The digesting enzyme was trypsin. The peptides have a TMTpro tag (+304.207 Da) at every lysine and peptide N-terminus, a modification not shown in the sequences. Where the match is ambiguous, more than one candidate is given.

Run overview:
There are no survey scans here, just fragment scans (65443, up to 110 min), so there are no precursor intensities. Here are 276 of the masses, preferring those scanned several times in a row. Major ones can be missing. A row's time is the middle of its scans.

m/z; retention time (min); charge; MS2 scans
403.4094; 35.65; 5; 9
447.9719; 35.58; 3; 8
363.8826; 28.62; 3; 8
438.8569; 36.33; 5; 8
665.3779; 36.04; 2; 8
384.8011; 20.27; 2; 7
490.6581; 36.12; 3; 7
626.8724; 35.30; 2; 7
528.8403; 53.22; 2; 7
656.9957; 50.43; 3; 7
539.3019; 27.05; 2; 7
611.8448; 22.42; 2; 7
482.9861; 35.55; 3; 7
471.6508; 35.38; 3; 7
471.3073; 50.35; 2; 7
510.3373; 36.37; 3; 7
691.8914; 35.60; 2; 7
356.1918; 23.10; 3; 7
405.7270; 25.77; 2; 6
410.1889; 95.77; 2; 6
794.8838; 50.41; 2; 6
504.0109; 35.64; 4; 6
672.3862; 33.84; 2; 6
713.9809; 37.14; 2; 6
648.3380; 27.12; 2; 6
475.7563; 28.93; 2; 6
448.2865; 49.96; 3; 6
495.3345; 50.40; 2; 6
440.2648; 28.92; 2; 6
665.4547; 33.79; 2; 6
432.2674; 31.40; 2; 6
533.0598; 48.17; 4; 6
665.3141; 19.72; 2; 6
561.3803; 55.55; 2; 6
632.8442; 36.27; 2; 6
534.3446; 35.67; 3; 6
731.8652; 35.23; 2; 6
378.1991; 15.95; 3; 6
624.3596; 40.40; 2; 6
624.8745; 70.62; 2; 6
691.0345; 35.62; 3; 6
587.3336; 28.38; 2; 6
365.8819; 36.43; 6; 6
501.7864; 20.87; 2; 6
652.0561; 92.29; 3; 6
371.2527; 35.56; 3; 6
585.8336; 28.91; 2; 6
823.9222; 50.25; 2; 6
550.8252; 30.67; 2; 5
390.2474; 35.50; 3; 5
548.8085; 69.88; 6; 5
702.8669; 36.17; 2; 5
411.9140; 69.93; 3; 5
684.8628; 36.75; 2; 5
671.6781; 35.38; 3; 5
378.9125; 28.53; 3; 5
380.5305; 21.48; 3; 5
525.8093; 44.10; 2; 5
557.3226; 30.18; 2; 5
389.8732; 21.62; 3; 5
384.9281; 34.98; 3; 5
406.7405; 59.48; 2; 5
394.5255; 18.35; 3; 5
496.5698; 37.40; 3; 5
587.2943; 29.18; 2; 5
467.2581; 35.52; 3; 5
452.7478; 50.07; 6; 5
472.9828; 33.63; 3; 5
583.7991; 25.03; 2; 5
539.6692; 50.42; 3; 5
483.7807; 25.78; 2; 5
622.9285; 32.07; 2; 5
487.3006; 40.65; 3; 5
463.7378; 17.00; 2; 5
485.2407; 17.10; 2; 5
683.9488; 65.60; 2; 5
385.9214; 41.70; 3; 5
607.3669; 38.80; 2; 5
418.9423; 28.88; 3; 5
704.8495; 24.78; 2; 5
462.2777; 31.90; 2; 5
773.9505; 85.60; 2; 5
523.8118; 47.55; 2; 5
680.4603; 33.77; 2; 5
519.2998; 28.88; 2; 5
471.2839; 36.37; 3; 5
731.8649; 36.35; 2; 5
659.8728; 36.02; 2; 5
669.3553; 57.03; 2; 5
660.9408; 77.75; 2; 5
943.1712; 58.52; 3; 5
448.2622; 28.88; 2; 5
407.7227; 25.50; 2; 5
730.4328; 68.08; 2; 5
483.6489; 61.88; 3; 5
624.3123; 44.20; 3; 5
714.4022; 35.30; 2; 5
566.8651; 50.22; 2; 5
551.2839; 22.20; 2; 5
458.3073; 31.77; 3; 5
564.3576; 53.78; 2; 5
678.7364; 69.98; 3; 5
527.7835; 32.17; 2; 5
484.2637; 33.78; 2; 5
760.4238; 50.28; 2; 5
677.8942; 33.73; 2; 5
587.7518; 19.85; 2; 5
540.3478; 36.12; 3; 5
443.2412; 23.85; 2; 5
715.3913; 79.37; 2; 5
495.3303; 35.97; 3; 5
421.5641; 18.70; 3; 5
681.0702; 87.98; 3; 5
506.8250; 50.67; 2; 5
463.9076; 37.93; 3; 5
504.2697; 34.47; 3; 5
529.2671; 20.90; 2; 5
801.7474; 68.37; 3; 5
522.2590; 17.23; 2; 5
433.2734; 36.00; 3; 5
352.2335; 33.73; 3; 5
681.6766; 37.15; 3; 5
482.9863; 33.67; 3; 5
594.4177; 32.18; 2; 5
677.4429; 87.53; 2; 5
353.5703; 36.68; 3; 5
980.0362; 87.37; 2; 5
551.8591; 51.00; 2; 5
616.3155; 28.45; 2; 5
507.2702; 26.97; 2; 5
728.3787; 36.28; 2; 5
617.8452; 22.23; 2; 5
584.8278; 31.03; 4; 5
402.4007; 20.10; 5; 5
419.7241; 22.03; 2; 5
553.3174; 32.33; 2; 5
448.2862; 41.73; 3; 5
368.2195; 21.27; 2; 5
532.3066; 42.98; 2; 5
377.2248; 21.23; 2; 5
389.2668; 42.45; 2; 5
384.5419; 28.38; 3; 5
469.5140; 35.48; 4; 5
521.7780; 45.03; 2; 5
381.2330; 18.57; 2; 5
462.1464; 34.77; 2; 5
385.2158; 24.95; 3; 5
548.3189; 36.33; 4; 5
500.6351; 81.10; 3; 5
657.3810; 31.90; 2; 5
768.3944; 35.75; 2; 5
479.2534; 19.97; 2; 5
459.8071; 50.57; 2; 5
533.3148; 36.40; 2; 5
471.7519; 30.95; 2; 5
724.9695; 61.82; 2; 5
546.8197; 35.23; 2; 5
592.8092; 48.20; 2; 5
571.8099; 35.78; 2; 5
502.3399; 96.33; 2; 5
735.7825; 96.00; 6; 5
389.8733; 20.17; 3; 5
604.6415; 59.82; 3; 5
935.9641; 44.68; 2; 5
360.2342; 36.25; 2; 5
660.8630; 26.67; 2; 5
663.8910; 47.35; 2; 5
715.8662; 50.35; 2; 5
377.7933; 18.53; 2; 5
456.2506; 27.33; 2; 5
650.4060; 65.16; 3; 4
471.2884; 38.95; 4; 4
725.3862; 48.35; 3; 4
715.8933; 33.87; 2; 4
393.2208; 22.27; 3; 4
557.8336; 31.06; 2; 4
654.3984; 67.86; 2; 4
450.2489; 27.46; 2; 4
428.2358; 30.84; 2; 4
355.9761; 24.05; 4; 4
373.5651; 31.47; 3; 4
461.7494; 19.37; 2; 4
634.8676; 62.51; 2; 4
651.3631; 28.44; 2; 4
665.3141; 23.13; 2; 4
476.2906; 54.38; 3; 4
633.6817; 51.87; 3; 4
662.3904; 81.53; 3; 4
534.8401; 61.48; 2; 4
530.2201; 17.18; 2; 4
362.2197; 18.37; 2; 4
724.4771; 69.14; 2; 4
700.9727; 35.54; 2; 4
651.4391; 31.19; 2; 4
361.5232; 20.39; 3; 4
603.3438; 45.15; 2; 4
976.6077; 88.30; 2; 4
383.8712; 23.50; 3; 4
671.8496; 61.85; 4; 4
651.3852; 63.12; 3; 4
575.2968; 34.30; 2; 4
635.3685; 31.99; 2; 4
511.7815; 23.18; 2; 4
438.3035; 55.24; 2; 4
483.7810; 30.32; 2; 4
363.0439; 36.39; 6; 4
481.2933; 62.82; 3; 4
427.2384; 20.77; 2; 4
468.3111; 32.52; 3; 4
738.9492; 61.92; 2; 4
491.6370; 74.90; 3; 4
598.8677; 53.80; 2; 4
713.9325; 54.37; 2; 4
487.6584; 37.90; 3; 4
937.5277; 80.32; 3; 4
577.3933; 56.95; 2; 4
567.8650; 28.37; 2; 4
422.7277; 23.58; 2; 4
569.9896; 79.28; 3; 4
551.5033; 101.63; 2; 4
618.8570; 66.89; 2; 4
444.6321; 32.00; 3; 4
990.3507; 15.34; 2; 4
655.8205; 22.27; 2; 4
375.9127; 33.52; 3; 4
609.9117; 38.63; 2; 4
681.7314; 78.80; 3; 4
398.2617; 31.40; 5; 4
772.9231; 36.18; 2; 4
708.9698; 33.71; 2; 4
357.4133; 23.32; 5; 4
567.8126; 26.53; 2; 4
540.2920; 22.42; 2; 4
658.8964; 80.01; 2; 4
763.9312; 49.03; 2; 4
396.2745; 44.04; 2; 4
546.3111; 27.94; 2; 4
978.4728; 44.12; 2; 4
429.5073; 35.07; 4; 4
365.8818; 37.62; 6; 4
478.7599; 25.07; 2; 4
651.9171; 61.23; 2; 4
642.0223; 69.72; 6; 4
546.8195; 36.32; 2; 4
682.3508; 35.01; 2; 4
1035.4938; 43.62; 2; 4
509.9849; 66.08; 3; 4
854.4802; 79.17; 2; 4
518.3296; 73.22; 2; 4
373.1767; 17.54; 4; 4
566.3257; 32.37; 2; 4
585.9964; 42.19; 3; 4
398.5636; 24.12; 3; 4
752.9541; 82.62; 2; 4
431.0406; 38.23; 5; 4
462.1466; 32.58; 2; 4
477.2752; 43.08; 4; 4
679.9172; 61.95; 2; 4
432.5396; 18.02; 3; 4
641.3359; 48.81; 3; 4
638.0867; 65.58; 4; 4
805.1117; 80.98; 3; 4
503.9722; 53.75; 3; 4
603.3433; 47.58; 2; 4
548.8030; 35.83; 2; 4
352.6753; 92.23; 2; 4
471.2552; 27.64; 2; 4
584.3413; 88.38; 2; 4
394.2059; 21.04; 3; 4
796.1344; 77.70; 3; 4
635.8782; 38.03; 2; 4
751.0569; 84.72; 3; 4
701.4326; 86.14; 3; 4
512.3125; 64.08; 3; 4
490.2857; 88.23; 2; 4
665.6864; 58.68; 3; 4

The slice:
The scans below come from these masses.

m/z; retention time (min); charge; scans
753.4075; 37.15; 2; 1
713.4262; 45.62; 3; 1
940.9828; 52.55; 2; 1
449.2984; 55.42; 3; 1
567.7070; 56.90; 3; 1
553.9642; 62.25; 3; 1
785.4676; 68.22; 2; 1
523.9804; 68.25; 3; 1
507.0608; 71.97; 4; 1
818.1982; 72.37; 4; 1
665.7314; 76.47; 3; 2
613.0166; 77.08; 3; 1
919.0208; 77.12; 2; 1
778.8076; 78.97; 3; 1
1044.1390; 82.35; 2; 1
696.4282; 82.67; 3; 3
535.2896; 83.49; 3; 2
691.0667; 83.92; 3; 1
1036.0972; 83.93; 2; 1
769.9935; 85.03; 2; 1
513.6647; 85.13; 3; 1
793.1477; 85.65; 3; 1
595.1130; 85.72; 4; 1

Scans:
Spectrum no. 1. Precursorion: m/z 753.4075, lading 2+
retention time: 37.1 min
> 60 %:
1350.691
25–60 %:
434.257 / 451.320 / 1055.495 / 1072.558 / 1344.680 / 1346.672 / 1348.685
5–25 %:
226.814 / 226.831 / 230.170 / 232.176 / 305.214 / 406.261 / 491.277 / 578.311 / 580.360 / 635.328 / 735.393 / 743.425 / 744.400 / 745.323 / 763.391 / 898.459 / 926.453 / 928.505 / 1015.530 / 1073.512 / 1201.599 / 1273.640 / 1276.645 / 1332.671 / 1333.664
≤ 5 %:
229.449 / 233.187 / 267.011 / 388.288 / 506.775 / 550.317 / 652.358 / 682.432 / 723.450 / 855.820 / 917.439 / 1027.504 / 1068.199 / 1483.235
Assignments:
  451.320 y1 +K
  580.360 y2 +E
  743.425 y3 +Y
  928.505 y5 +GQ
  1015.530 y6 +S
  1072.558 y7 +G
  434.257 b1 +E
  491.277 b2 +G
  578.311 b3 +S
  635.328 b4 +G
  763.391 b5 +Q
  926.453 b6 +Y
  1055.495 b7 +E
  406.261 a1
  550.317 a3
  735.393 a5
  898.459 a6
  1027.504 a7
  744.400 precursor-18^2
  305.214 cleaved tag
Sequences that fit:
1. EGSGQYEK	99%

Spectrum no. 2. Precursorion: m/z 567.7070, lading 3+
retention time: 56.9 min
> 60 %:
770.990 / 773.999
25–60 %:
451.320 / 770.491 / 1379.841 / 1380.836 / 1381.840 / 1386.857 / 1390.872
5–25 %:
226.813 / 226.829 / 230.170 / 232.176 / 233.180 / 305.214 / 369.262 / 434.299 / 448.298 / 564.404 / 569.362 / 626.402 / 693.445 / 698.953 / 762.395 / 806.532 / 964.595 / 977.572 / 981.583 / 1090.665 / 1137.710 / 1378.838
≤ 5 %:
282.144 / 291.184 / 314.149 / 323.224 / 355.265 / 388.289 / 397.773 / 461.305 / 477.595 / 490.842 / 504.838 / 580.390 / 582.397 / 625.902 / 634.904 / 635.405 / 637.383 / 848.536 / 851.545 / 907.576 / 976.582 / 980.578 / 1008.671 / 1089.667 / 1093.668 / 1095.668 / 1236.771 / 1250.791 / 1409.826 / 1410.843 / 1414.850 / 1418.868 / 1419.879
Assignments:
  451.320 y1 +K
  564.404 y2 +L
  693.445 y3 +E
  806.532 y4 +L
  907.576 y5 +T
  964.595 y6 +G
  369.262 b1^2 +K
  397.773 b2^2 +G
  448.298 b3^2 +T
  1008.671 b4 +L
  504.838 b4^2
  1137.710 b5 +E
  569.362 b5^2
  1250.791 b6 +L
  625.902 b6^2
  434.299 y1-17
  305.214 cleaved tag
  626.402 b6^2 iso1
Sequences that fit:
1. KGTLELK	99%

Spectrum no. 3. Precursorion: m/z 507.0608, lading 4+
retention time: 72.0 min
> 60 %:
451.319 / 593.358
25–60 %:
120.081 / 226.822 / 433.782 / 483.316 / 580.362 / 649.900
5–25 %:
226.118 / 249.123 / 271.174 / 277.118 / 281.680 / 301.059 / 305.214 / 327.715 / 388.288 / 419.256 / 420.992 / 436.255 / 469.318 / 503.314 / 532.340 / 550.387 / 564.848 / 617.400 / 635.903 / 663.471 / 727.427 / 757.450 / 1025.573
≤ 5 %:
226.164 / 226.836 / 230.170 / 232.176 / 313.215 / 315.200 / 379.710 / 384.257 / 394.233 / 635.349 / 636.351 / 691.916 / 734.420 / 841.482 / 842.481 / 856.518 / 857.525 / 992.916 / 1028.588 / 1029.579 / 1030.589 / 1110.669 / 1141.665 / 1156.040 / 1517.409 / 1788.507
Assignments:
  451.319 y1 +K
  226.164 y1^2
  580.362 y2 +E
  727.427 y3 +F
  433.782 b2^2 +EK
  483.316 b3^2 +V
  564.848 b4^2 +Y
  593.358 b5^2 +G
  649.900 b6^2 +L
  281.680 y2-18^2
  1141.665 y7-18
  1110.669 b4-18
  249.123 FE-28 internal
  277.118 FE internal
  120.081 immonium F
  305.214 cleaved tag
Sequences that fit:
1. EKVYGLFEK	95%

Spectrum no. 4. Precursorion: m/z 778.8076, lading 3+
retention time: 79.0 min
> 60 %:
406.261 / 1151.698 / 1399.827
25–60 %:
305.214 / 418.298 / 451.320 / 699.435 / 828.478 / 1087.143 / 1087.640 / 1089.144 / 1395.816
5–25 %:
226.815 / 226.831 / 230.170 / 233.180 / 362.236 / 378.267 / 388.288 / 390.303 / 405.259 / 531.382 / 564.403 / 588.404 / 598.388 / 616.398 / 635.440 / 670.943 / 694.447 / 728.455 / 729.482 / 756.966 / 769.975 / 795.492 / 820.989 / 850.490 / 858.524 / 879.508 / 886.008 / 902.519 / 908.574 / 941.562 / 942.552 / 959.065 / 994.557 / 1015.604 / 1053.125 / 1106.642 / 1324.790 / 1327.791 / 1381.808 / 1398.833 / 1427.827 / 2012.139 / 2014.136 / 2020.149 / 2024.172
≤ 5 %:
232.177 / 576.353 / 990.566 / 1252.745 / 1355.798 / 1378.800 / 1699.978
Assignments:
  451.320 y1 +K
  564.403 y2 +I
  635.440 y3 +A
  879.508 y5 +ED
  820.989 y9^2
  902.519 y10^2 +Y
  959.065 y11^2 +I
  418.298 b1 +I
  531.382 b2 +I
  694.447 b3 +Y
  795.492 b4 +T
  908.574 b5 +L
  670.943 b6^2 +K
  728.455 b7^2 +D
  1699.978 b9 +ED
  850.490 b9^2
  886.008 b10^2 +A
  942.552 b11^2 +I
  390.303 a1
  305.214 cleaved tag
Sequences that fit:
1. IIYTLKDEDAIK	99%
Probably mixed in: TPLLETFK [z=2] - y2 598.388, b3 616.398, y3 699.435, b4 729.482, y4 828.478, b5 858.524, y5 941.562, b7 1106.642, y7 1151.698

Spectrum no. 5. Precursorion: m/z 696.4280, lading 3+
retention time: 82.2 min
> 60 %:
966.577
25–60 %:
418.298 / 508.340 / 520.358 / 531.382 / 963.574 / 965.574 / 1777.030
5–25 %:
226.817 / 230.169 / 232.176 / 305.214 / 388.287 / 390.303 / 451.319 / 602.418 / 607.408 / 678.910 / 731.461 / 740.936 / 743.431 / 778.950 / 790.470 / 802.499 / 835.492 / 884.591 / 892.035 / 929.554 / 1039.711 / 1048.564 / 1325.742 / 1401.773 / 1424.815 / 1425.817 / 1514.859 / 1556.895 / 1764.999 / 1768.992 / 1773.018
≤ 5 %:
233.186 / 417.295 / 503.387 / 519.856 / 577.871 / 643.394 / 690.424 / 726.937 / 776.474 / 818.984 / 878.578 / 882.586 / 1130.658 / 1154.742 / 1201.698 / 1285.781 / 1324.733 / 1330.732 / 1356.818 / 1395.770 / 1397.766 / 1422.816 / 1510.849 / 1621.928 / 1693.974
Assignments:
  451.319 y1 +K
  508.340 y2 +G
  607.408 y3 +V
  1039.711 y4 +K
  520.358 y4^2
  1154.742 y5 +D
  577.871 y5^2
  1285.781 y6 +M
  643.394 y6^2
  1356.818 y7 +A
  678.910 y7^2
  743.431 y8^2 +E
  1556.895 y9 +A
  778.950 y9^2
  835.492 y10^2 +I
  418.298 b1 +L
  531.382 b2 +I
  602.418 b3 +A
  731.461 b4 +E
  802.499 b5 +A
  1048.564 b7 +MD
  740.936 b8^2 +K
  790.470 b9^2 +V
  818.984 b10^2 +G
  390.303 a1
  503.387 a2
  690.424 precursor-18^3
  305.214 cleaved tag
Sequences that fit:
1. LIAEAMDKVGK	99%

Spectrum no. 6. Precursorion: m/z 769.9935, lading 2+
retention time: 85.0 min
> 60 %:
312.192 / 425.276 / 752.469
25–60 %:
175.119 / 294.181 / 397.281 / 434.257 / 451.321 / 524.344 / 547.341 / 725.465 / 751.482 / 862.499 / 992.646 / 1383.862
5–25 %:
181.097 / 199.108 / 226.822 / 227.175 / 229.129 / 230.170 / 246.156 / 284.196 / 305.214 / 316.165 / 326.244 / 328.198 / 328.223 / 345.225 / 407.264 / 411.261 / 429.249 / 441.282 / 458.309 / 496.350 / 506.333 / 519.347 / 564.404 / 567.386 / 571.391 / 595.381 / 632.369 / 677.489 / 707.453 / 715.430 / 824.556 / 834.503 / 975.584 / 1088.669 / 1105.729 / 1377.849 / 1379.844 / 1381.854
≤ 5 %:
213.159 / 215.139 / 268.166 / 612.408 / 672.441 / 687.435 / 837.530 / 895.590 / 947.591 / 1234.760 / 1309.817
Assignments:
  451.321 y1 +K
  564.404 y2 +I
  677.489 y3 +I
  824.556 y4 +F
  895.590 y5 +A
  992.646 y6 +P
  1105.729 y7 +L
  434.257 b1 +E
  547.341 b2 +L
  715.430 b4 +PA
  862.499 b5 +F
  975.584 b6 +I
  1088.669 b7 +I
  519.347 a2
  687.435 a4
  834.503 a5
  947.591 a6
  316.165 PAF internal
  429.249 LPAF internal
  305.214 cleaved tag
Sequences that fit:
1. ELPAFIIK	99%

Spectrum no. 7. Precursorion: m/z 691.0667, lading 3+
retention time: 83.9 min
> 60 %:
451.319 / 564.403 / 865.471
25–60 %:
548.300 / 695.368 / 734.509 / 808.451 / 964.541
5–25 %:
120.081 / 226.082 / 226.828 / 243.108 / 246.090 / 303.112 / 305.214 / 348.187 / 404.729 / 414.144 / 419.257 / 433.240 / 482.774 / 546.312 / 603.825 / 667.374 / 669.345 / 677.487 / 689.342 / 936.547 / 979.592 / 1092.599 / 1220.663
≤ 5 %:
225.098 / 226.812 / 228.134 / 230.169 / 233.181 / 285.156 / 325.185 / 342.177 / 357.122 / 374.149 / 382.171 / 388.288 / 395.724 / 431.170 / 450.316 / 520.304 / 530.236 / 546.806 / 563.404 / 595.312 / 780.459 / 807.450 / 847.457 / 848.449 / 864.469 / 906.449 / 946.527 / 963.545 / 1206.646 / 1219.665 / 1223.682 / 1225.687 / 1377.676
Assignments:
  451.319 y1 +K
  564.403 y2 +I
  677.487 y3 +L
  734.509 y4 +G
  979.592 y6 +NM
  419.257 b1 +N
  548.300 b2 +E
  695.368 b3 +F
  808.451 b4 +L
  865.471 b5 +G
  964.541 b6 +V
  1092.599 b7 +Q
  1206.646 b8 +N
  847.457 b5-18
  848.449 b5-17
  946.527 b6-18
  1377.676 b10-17
  520.304 a2
  667.374 a3
  780.459 a4
  936.547 a6
  228.134 VQ internal
  243.108 QN internal
  246.090 NM internal
  285.156 GVQ internal
  303.112 NMG internal
  342.177 VQN internal
  374.149 QNM internal
  431.170 QNMG internal
  120.081 immonium F
  305.214 cleaved tag
Sequences that fit:
1. NEFLGVQNMGLIK	99%

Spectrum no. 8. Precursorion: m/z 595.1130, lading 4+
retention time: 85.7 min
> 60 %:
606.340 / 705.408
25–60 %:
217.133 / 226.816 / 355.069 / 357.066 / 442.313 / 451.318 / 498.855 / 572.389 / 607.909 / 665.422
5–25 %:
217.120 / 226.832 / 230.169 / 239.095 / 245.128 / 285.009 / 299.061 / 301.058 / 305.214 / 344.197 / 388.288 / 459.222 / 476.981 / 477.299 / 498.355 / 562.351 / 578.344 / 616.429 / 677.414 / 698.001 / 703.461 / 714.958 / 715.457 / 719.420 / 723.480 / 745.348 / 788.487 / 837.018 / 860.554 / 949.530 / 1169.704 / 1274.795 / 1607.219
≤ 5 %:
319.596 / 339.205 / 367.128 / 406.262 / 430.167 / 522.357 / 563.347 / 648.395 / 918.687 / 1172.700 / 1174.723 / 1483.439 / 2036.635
Assignments:
  451.318 y1 +K
  442.313 y2^2 +K
  498.855 y3^2 +I
  572.389 y4^2 +F
  607.909 y5^2 +A
  665.422 y6^2 +D
  714.958 y7^2 +V
  788.487 y8^2 +F
  837.018 y9^2 +P
  406.262 b1 +T
  477.299 b2 +A
  606.340 b3 +E
  705.408 b4 +V
  949.530 b6 +PF
  578.344 a3
  677.414 a4
  217.133 PF-28 internal
  245.128 PF internal
  344.197 VPF internal
  459.222 PFVD internal
  305.214 cleaved tag
  715.457 y7^2 iso1
Sequences that fit:
1. TAEVPFVDAFIKK	99%

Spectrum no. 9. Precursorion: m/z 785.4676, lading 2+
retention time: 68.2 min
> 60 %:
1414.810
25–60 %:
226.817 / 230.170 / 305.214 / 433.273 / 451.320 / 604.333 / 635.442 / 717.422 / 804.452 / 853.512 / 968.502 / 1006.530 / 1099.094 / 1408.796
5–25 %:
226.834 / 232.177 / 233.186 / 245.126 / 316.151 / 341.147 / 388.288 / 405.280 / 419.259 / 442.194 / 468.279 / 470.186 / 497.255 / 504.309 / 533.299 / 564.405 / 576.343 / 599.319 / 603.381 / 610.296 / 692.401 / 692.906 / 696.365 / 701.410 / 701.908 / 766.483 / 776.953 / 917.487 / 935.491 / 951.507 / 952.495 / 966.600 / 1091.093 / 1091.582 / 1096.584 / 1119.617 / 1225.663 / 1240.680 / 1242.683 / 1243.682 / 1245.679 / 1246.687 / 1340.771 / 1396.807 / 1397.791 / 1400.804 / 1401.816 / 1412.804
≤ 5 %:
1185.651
Assignments:
  451.320 y1 +K
  564.405 y2 +L
  635.442 y3 +A
  766.483 y4 +M
  853.512 y5 +S
  966.600 y6 +L
  576.343 y8^2 +NA
  419.259 b1 +N
  533.299 b2 +N
  604.333 b3 +A
  717.422 b4 +L
  804.452 b5 +S
  935.491 b6 +M
  1006.530 b7 +A
  1119.617 b8 +L
  917.487 b6-18
  776.953 precursor-17^2
  305.214 cleaved tag
Sequences that fit:
1. NNALSMALK	99%

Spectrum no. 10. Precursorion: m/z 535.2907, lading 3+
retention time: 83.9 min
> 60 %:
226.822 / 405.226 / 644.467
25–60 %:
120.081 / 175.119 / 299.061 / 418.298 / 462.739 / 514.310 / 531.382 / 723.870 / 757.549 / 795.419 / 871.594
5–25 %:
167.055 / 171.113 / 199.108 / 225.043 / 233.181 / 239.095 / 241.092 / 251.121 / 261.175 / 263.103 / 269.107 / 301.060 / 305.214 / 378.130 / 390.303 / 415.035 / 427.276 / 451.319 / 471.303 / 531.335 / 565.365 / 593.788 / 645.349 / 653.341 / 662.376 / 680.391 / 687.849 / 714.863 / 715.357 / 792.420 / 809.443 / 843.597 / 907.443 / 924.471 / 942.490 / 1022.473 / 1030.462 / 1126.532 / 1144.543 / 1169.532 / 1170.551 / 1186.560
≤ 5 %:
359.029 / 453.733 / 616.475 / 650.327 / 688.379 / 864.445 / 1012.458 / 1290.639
Assignments:
  175.119 y1 +R
  531.335 y4 +SLR
  662.376 y5 +M
  809.443 y6 +F
  405.226 y6^2
  924.471 y7 +D
  462.739 y7^2
  1186.560 y9 +FD
  593.788 y9^2
  418.298 b1 +I
  565.365 b2 +F
  680.391 b3 +D
  795.419 b4 +D
  942.490 b5 +F
  427.276 y3-17
  514.310 y4-17
  645.349 y5-17
  792.420 y6-17
  907.443 y7-17
  453.733 y7-18^2
  1022.473 y8-17
  1169.532 y9-17
  390.303 a1
  263.103 FD internal
  378.130 FDD internal
  120.081 immonium F
  305.214 cleaved tag
Sequences that fit:
1. IFDDFMSLRR	99%

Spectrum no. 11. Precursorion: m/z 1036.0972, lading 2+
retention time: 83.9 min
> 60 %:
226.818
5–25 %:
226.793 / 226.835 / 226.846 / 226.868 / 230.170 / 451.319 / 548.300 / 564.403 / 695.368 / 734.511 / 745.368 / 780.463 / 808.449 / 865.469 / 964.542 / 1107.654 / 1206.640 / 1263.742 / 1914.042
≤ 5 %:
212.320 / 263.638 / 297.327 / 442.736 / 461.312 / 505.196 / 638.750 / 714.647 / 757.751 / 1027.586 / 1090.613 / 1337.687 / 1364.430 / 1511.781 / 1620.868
Same neutral mass as scan 7, at another charge and at about the same time. Shared peaks include scan 7's b3, b4, b5, b6, b8, y1, y2 and y4.
Assignments:
  451.319 y1 +K
  564.403 y2 +I
  734.511 y4 +GL
  1107.654 y7 +QNM
  1263.742 y9 +GV
  548.300 b2 +NE
  695.368 b3 +F
  808.449 b4 +L
  865.469 b5 +G
  964.542 b6 +V
  1206.640 b8 +QN
  1337.687 b9 +M
  1620.868 b12 +GLI
  1090.613 y7-17
  1027.586 precursor-17^2
Sequences that fit:
1. NEFLGVQNMGLIK	99%

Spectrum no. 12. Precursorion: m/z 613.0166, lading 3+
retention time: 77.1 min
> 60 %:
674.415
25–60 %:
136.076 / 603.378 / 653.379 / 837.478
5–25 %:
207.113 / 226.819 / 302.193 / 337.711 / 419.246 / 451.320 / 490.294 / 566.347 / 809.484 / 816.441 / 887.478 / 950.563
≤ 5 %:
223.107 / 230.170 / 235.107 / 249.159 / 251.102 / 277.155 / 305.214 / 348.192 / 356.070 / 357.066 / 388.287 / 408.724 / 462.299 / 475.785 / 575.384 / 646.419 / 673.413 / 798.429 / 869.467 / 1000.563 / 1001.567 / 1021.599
Assignments:
  451.320 y1 +K
  566.347 y2 +D
  653.379 y3 +S
  816.441 y4 +Y
  408.724 y4^2
  887.478 y5 +A
  1000.563 y6 +L
  490.294 b2 +NA
  603.378 b3 +L
  674.415 b4 +A
  837.478 b5 +Y
  950.563 b6 +L
  1021.599 b7 +A
  798.429 y4-18
  869.467 y5-18
  462.299 a2
  575.384 a3
  646.419 a4
  809.484 a5
  207.113 AY-28 internal
  223.107 YS-28 internal
  235.107 AY internal
  249.159 YL-28 internal
  251.102 YS internal
  277.155 YL internal
  348.192 LAY internal
  136.076 immonium Y
  305.214 cleaved tag
  1001.567 y6 iso1
Sequences that fit:
1. NALAYLAYSDK	99%

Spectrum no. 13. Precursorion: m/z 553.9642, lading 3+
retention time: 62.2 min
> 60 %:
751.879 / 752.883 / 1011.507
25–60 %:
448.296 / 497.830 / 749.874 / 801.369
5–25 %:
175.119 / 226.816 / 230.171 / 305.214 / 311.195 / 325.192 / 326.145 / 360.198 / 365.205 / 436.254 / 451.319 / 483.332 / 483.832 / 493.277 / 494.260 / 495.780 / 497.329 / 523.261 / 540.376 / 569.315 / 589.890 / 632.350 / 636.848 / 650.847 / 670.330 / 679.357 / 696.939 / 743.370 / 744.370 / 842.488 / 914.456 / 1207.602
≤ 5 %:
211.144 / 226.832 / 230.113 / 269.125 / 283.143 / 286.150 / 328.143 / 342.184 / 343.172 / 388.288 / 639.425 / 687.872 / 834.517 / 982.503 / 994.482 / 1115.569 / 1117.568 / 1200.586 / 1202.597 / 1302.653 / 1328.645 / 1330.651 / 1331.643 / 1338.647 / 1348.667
Assignments:
  175.119 y1 +R
  360.198 y3 +GQ
  523.261 y4 +Y
  670.330 y5 +F
  801.369 y6 +M
  914.456 y7 +L
  1011.507 y8 +P
  436.254 b1 +M
  493.277 b2 +G
  325.192 b3^2 +R
  495.780 b6^2 +PLM
  569.315 b7^2 +F
  650.847 b8^2 +Y
  679.357 b9^2 +G
  286.150 y2-17
  343.172 y3-17
  994.482 y8-17
  1207.602 y10-17
  632.350 b3-17
  365.205 b4-17^2
  842.488 b5-17
  342.184 PLM internal
  305.214 cleaved tag
Sequences that fit:
1. MGRPLMFYGQR	99%

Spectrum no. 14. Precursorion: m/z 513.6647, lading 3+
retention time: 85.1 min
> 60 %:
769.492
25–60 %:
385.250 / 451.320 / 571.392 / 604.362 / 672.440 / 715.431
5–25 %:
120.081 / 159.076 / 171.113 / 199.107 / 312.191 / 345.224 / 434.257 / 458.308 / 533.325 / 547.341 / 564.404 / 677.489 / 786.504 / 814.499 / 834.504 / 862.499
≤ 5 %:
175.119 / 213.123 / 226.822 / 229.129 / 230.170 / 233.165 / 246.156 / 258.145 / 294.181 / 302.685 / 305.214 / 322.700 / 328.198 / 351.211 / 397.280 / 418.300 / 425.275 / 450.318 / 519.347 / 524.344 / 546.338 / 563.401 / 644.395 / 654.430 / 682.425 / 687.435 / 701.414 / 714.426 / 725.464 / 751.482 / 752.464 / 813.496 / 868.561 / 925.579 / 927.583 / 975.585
Same neutral mass as scan 6, at another charge and at about the same time. Recurring here: scan 6's b1, b2, b4, b5, b6, y1, y2 and y3.
Assignments:
  451.320 y1 +K
  564.404 y2 +I
  677.489 y3 +I
  434.257 b1 +E
  547.341 b2 +L
  644.395 b3 +P
  715.431 b4 +A
  862.499 b5 +F
  975.585 b6 +I
  519.347 a2
  687.435 a4
  834.504 a5
  120.081 immonium F
  305.214 cleaved tag
Sequences that fit:
1. ELPAFIIK	99%

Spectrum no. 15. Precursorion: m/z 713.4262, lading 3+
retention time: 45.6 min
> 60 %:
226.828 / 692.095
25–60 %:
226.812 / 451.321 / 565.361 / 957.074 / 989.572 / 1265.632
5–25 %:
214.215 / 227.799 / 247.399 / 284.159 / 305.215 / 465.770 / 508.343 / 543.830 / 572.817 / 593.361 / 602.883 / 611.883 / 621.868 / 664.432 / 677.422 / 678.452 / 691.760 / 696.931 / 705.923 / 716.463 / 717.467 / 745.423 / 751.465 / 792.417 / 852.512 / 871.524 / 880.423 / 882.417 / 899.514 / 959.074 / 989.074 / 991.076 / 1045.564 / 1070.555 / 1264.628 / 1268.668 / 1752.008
Assignments:
  451.321 y1 +K
  508.343 y2 +G
  565.361 y3 +G
  664.432 y4 +V
  751.465 y5 +S
  852.512 y6 +T
  543.830 b4^2
  593.361 b5^2 +V
  692.095 precursor-64^3
  305.215 cleaved tag
Sequences that fit:
1. M[+15.9949]KTTVTTSVGGK	99%

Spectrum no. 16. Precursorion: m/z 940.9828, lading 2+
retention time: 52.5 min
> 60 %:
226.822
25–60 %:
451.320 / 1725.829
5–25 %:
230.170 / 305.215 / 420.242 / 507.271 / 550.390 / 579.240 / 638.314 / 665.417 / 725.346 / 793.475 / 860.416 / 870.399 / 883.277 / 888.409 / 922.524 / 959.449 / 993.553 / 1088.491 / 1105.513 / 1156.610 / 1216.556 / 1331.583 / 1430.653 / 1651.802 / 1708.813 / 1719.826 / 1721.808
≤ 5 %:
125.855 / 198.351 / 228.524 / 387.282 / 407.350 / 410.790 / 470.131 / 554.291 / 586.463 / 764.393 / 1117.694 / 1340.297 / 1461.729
Assignments:
  451.320 y1 +K
  550.390 y2 +V
  665.417 y3 +D
  793.475 y4 +Q
  922.524 y5 +E
  993.553 y6 +A
  1156.610 y7 +Y
  1461.729 y10 +SMS
  420.242 b1 +D
  507.271 b2 +S
  638.314 b3 +M
  725.346 b4 +S
  888.409 b5 +Y
  959.449 b6 +A
  1088.491 b7 +E
  1216.556 b8 +Q
  1331.583 b9 +D
  1430.653 b10 +V
  870.399 b5-18
  860.416 a5
  305.215 cleaved tag
Sequences that fit:
1. DSMSYAEQDVK	99%

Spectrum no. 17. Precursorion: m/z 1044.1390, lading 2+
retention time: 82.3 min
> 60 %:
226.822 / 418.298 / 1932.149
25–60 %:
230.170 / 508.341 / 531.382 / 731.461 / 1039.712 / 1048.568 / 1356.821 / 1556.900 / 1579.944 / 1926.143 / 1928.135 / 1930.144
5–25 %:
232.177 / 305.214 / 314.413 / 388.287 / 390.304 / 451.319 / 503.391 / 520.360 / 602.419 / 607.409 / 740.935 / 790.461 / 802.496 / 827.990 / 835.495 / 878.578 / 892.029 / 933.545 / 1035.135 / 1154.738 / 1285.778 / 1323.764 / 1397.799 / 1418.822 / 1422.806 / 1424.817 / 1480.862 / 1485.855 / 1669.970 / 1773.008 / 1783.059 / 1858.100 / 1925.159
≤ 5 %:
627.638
Same neutral mass as scan 5, at another charge and at about the same time. The peaks in common include that scan's y2, y3, y4, y5, y6, y7, y9 and y10^2.
Assignments:
  451.319 y1 +K
  508.341 y2 +G
  607.409 y3 +V
  1039.712 y4 +K
  1154.738 y5 +D
  1285.778 y6 +M
  1356.821 y7 +A
  1485.855 y8 +E
  1556.900 y9 +A
  1669.970 y10 +I
  835.495 y10^2
  418.298 b1 +L
  531.382 b2 +I
  602.419 b3 +A
  731.461 b4 +E
  802.496 b5 +A
  933.545 b6 +M
  1048.568 b7 +D
  1480.862 b8 +K
  740.935 b8^2
  1579.944 b9 +V
  790.461 b9^2
  390.304 a1
  503.391 a2
  1035.135 precursor-18^2
  305.214 cleaved tag
Sequences that fit:
1. LIAEAMDKVGK	99%

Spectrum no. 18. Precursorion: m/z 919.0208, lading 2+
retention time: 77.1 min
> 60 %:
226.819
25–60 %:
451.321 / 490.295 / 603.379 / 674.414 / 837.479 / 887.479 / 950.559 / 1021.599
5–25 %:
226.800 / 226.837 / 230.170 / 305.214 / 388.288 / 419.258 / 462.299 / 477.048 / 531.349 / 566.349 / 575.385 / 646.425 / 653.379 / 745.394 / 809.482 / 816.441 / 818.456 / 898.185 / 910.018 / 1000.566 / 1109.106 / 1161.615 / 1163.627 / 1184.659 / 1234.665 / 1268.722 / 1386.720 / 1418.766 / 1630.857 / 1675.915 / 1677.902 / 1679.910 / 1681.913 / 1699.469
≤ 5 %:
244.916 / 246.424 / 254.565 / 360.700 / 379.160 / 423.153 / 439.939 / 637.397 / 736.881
The same neutral mass as scan 12, at another charge and at about the same time. Shared peaks include that scan's b6, b7, y1, y2, y3, y4, y5 and y6.
Assignments:
  451.321 y1 +K
  566.349 y2 +D
  653.379 y3 +S
  816.441 y4 +Y
  887.479 y5 +A
  1000.566 y6 +L
  1163.627 y7 +Y
  1234.665 y8 +A
  419.258 b1 +N
  490.295 b2 +A
  603.379 b3 +L
  674.414 b4 +A
  837.479 b5 +Y
  950.559 b6 +L
  1021.599 b7 +A
  1184.659 b8 +Y
  1386.720 b10 +SD
  462.299 a2
  575.385 a3
  646.425 a4
  809.482 a5
  910.018 precursor-18^2
  305.214 cleaved tag
Sequences that fit:
1. NALAYLAYSDK	99%

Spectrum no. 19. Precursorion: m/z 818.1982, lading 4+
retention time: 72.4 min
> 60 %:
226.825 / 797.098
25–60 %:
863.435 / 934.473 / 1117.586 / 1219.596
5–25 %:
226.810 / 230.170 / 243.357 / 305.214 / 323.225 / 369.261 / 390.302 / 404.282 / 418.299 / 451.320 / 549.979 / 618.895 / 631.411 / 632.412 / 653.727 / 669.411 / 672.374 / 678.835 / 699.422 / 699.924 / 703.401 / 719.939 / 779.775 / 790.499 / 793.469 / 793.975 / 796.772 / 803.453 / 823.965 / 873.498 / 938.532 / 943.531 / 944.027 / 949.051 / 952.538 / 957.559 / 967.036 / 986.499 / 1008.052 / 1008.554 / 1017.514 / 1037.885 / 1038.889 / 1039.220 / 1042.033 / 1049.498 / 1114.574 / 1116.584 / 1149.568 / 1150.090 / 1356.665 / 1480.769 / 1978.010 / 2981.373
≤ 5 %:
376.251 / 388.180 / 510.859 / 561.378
Assignments:
  863.435 y8
  934.473 y9 +A
  1049.498 y10 +D
  1219.596 y12 +GL
  1356.665 y13 +H
  678.835 y13^2
  1017.514 y19^2
  369.261 b1^2 +K
  510.859 b4^2 +LGL
  561.378 b5^2 +T
  618.895 b6^2 +N[+0.9840]
  669.411 b7^2 +T
  719.939 b8^2 +T
  793.469 b9^2 +F
  957.559 b12^2 +QTV
  703.401 b14^3 +HG
  949.051 b12-17^2
  305.214 cleaved tag
  793.975 b9^2 iso1
Sequences that fit:
1. KLGLTN[+0.9840]TTFQTVHGLDAPGQFSTAR	99%

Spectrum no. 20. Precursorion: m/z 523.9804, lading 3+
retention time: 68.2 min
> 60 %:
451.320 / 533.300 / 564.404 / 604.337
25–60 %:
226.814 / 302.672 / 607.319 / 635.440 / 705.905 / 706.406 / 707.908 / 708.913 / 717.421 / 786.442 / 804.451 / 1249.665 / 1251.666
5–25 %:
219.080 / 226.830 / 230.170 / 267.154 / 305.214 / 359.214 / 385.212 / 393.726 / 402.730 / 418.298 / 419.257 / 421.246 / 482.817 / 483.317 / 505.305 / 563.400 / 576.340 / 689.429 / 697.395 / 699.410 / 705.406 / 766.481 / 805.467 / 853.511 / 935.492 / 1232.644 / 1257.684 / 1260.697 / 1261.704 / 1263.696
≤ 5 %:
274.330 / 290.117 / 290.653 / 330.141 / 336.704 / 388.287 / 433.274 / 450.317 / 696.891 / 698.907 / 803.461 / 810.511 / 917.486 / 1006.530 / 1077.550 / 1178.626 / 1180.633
The same neutral mass as scan 9, in a different charge state and at about the same time. The peaks in common include scan 9's b6, b7, y1, y2, y3, y4, y5 and y8^2.
Assignments:
  451.320 y1 +K
  564.404 y2 +L
  635.440 y3 +A
  766.481 y4 +M
  853.511 y5 +S
  576.340 y8^2 +NAL
  419.257 b1 +N
  533.300 b2 +N
  604.337 b3 +A
  717.421 b4 +L
  804.451 b5 +S
  935.492 b6 +M
  1006.530 b7 +A
  699.410 b4-18
  786.442 b5-18
  917.486 b6-18
  505.305 a2
  689.429 a4
  219.080 SM internal
  290.117 SMA internal
  305.214 cleaved tag
Sequences that fit:
1. NNALSMALK	99%

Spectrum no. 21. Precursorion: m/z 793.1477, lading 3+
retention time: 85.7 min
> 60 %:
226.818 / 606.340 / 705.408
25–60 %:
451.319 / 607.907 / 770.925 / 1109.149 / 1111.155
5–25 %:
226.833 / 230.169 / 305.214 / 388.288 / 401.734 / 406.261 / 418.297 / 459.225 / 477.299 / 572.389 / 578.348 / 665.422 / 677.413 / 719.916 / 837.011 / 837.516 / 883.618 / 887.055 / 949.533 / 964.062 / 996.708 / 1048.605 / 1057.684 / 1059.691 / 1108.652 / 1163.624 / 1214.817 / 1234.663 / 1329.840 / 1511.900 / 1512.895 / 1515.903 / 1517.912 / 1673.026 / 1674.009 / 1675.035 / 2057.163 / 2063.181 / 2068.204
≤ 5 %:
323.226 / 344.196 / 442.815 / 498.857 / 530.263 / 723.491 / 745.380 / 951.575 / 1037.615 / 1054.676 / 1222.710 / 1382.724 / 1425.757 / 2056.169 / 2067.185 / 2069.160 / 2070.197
The same neutral mass as scan 8, at another charge and at about the same time. The peaks in common include scan 8's b4, b6, y1, y3^2, y4^2, y5^2, y6^2 and y9^2.
Assignments:
  451.319 y1 +K
  883.618 y2 +K
  996.708 y3 +I
  498.857 y3^2
  572.389 y4^2 +F
  1214.817 y5 +A
  607.907 y5^2
  1329.840 y6 +D
  665.422 y6^2
  1673.026 y9 +PFV
  837.011 y9^2
  406.261 b1 +T
  477.299 b2 +A
  606.340 b3 +E
  705.408 b4 +V
  949.533 b6 +PF
  1048.605 b7 +V
  1163.624 b8 +D
  1234.663 b9 +A
  964.062 b12^2 +FIK
  578.348 a3
  677.413 a4
  344.196 VPF internal
  459.225 PFVD internal
  530.263 PFVDA internal
  305.214 cleaved tag
  837.516 y9^2 iso1
Sequences that fit:
1. TAEVPFVDAFIKK	99%

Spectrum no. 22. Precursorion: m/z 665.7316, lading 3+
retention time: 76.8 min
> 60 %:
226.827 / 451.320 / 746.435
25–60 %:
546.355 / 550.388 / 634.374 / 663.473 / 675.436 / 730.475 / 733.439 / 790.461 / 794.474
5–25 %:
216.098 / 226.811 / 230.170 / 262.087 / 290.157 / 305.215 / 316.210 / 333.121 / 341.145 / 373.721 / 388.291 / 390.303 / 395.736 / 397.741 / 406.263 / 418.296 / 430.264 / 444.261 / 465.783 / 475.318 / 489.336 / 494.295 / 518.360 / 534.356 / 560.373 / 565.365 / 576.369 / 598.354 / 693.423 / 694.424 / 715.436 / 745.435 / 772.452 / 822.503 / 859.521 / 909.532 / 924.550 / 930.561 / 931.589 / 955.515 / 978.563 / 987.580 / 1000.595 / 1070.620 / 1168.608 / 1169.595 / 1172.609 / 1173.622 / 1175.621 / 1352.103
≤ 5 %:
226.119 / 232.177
Assignments:
  451.320 y1 +K
  598.354 y2 +M[+15.9949]
  794.474 y4 +PV
  397.741 y4^2
  418.296 b1 +I
  489.336 b2 +A
  560.373 b3 +A
  746.435 b5 +AD
  859.521 b6 +I
  930.561 b7 +A
  987.580 b8 +G
  534.356 y2-64
  730.475 y4-64
  1070.620 b9-18
  390.303 a1
  305.215 cleaved tag
Sequences that fit:
1. IAAADIAGTLPVM[+15.9949]K	99%

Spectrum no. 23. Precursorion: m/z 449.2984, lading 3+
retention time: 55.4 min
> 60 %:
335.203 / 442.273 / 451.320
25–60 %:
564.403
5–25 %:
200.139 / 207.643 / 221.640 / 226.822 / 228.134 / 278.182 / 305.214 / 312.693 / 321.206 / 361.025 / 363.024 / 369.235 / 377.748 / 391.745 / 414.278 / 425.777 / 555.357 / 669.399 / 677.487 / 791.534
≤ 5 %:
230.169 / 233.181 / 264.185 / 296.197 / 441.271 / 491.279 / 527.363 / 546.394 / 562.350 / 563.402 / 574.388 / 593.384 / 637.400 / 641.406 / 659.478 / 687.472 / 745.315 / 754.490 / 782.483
Assignments:
  451.320 y1 +K
  564.403 y2 +L
  677.487 y3 +L
  669.399 b4
  335.203 b4^2
  782.483 b5 +L
  391.745 b5^2
  546.394 y2-18
  659.478 y3-18
  641.406 a4
  754.490 a5
  305.214 cleaved tag
Sequences that fit:
1. GHIGLLK	20%
2. HGIGLLK	10%

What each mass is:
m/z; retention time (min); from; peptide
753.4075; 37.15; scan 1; EGSGQYEK
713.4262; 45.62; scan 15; M[+15.9949]KTTVTTSVGGK
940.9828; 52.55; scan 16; DSMSYAEQDVK
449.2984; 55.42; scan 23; GHIGLLK (only a guess)
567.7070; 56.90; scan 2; KGTLELK
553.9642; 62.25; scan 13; MGRPLMFYGQR
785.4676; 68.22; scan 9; NNALSMALK
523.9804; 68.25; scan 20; NNALSMALK
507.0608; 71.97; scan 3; EKVYGLFEK
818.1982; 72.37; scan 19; KLGLTN[+0.9840]TTFQTVHGLDAPGQFSTAR
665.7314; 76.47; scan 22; IAAADIAGTLPVM[+15.9949]K
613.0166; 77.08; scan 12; NALAYLAYSDK
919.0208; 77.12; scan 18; NALAYLAYSDK
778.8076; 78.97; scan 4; IIYTLKDEDAIK
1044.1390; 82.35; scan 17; LIAEAMDKVGK
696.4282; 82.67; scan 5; LIAEAMDKVGK
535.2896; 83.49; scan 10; IFDDFMSLRR
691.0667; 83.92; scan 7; NEFLGVQNMGLIK
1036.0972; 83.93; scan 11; NEFLGVQNMGLIK
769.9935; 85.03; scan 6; ELPAFIIK
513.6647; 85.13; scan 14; ELPAFIIK
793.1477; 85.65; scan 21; TAEVPFVDAFIKK
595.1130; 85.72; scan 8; TAEVPFVDAFIKK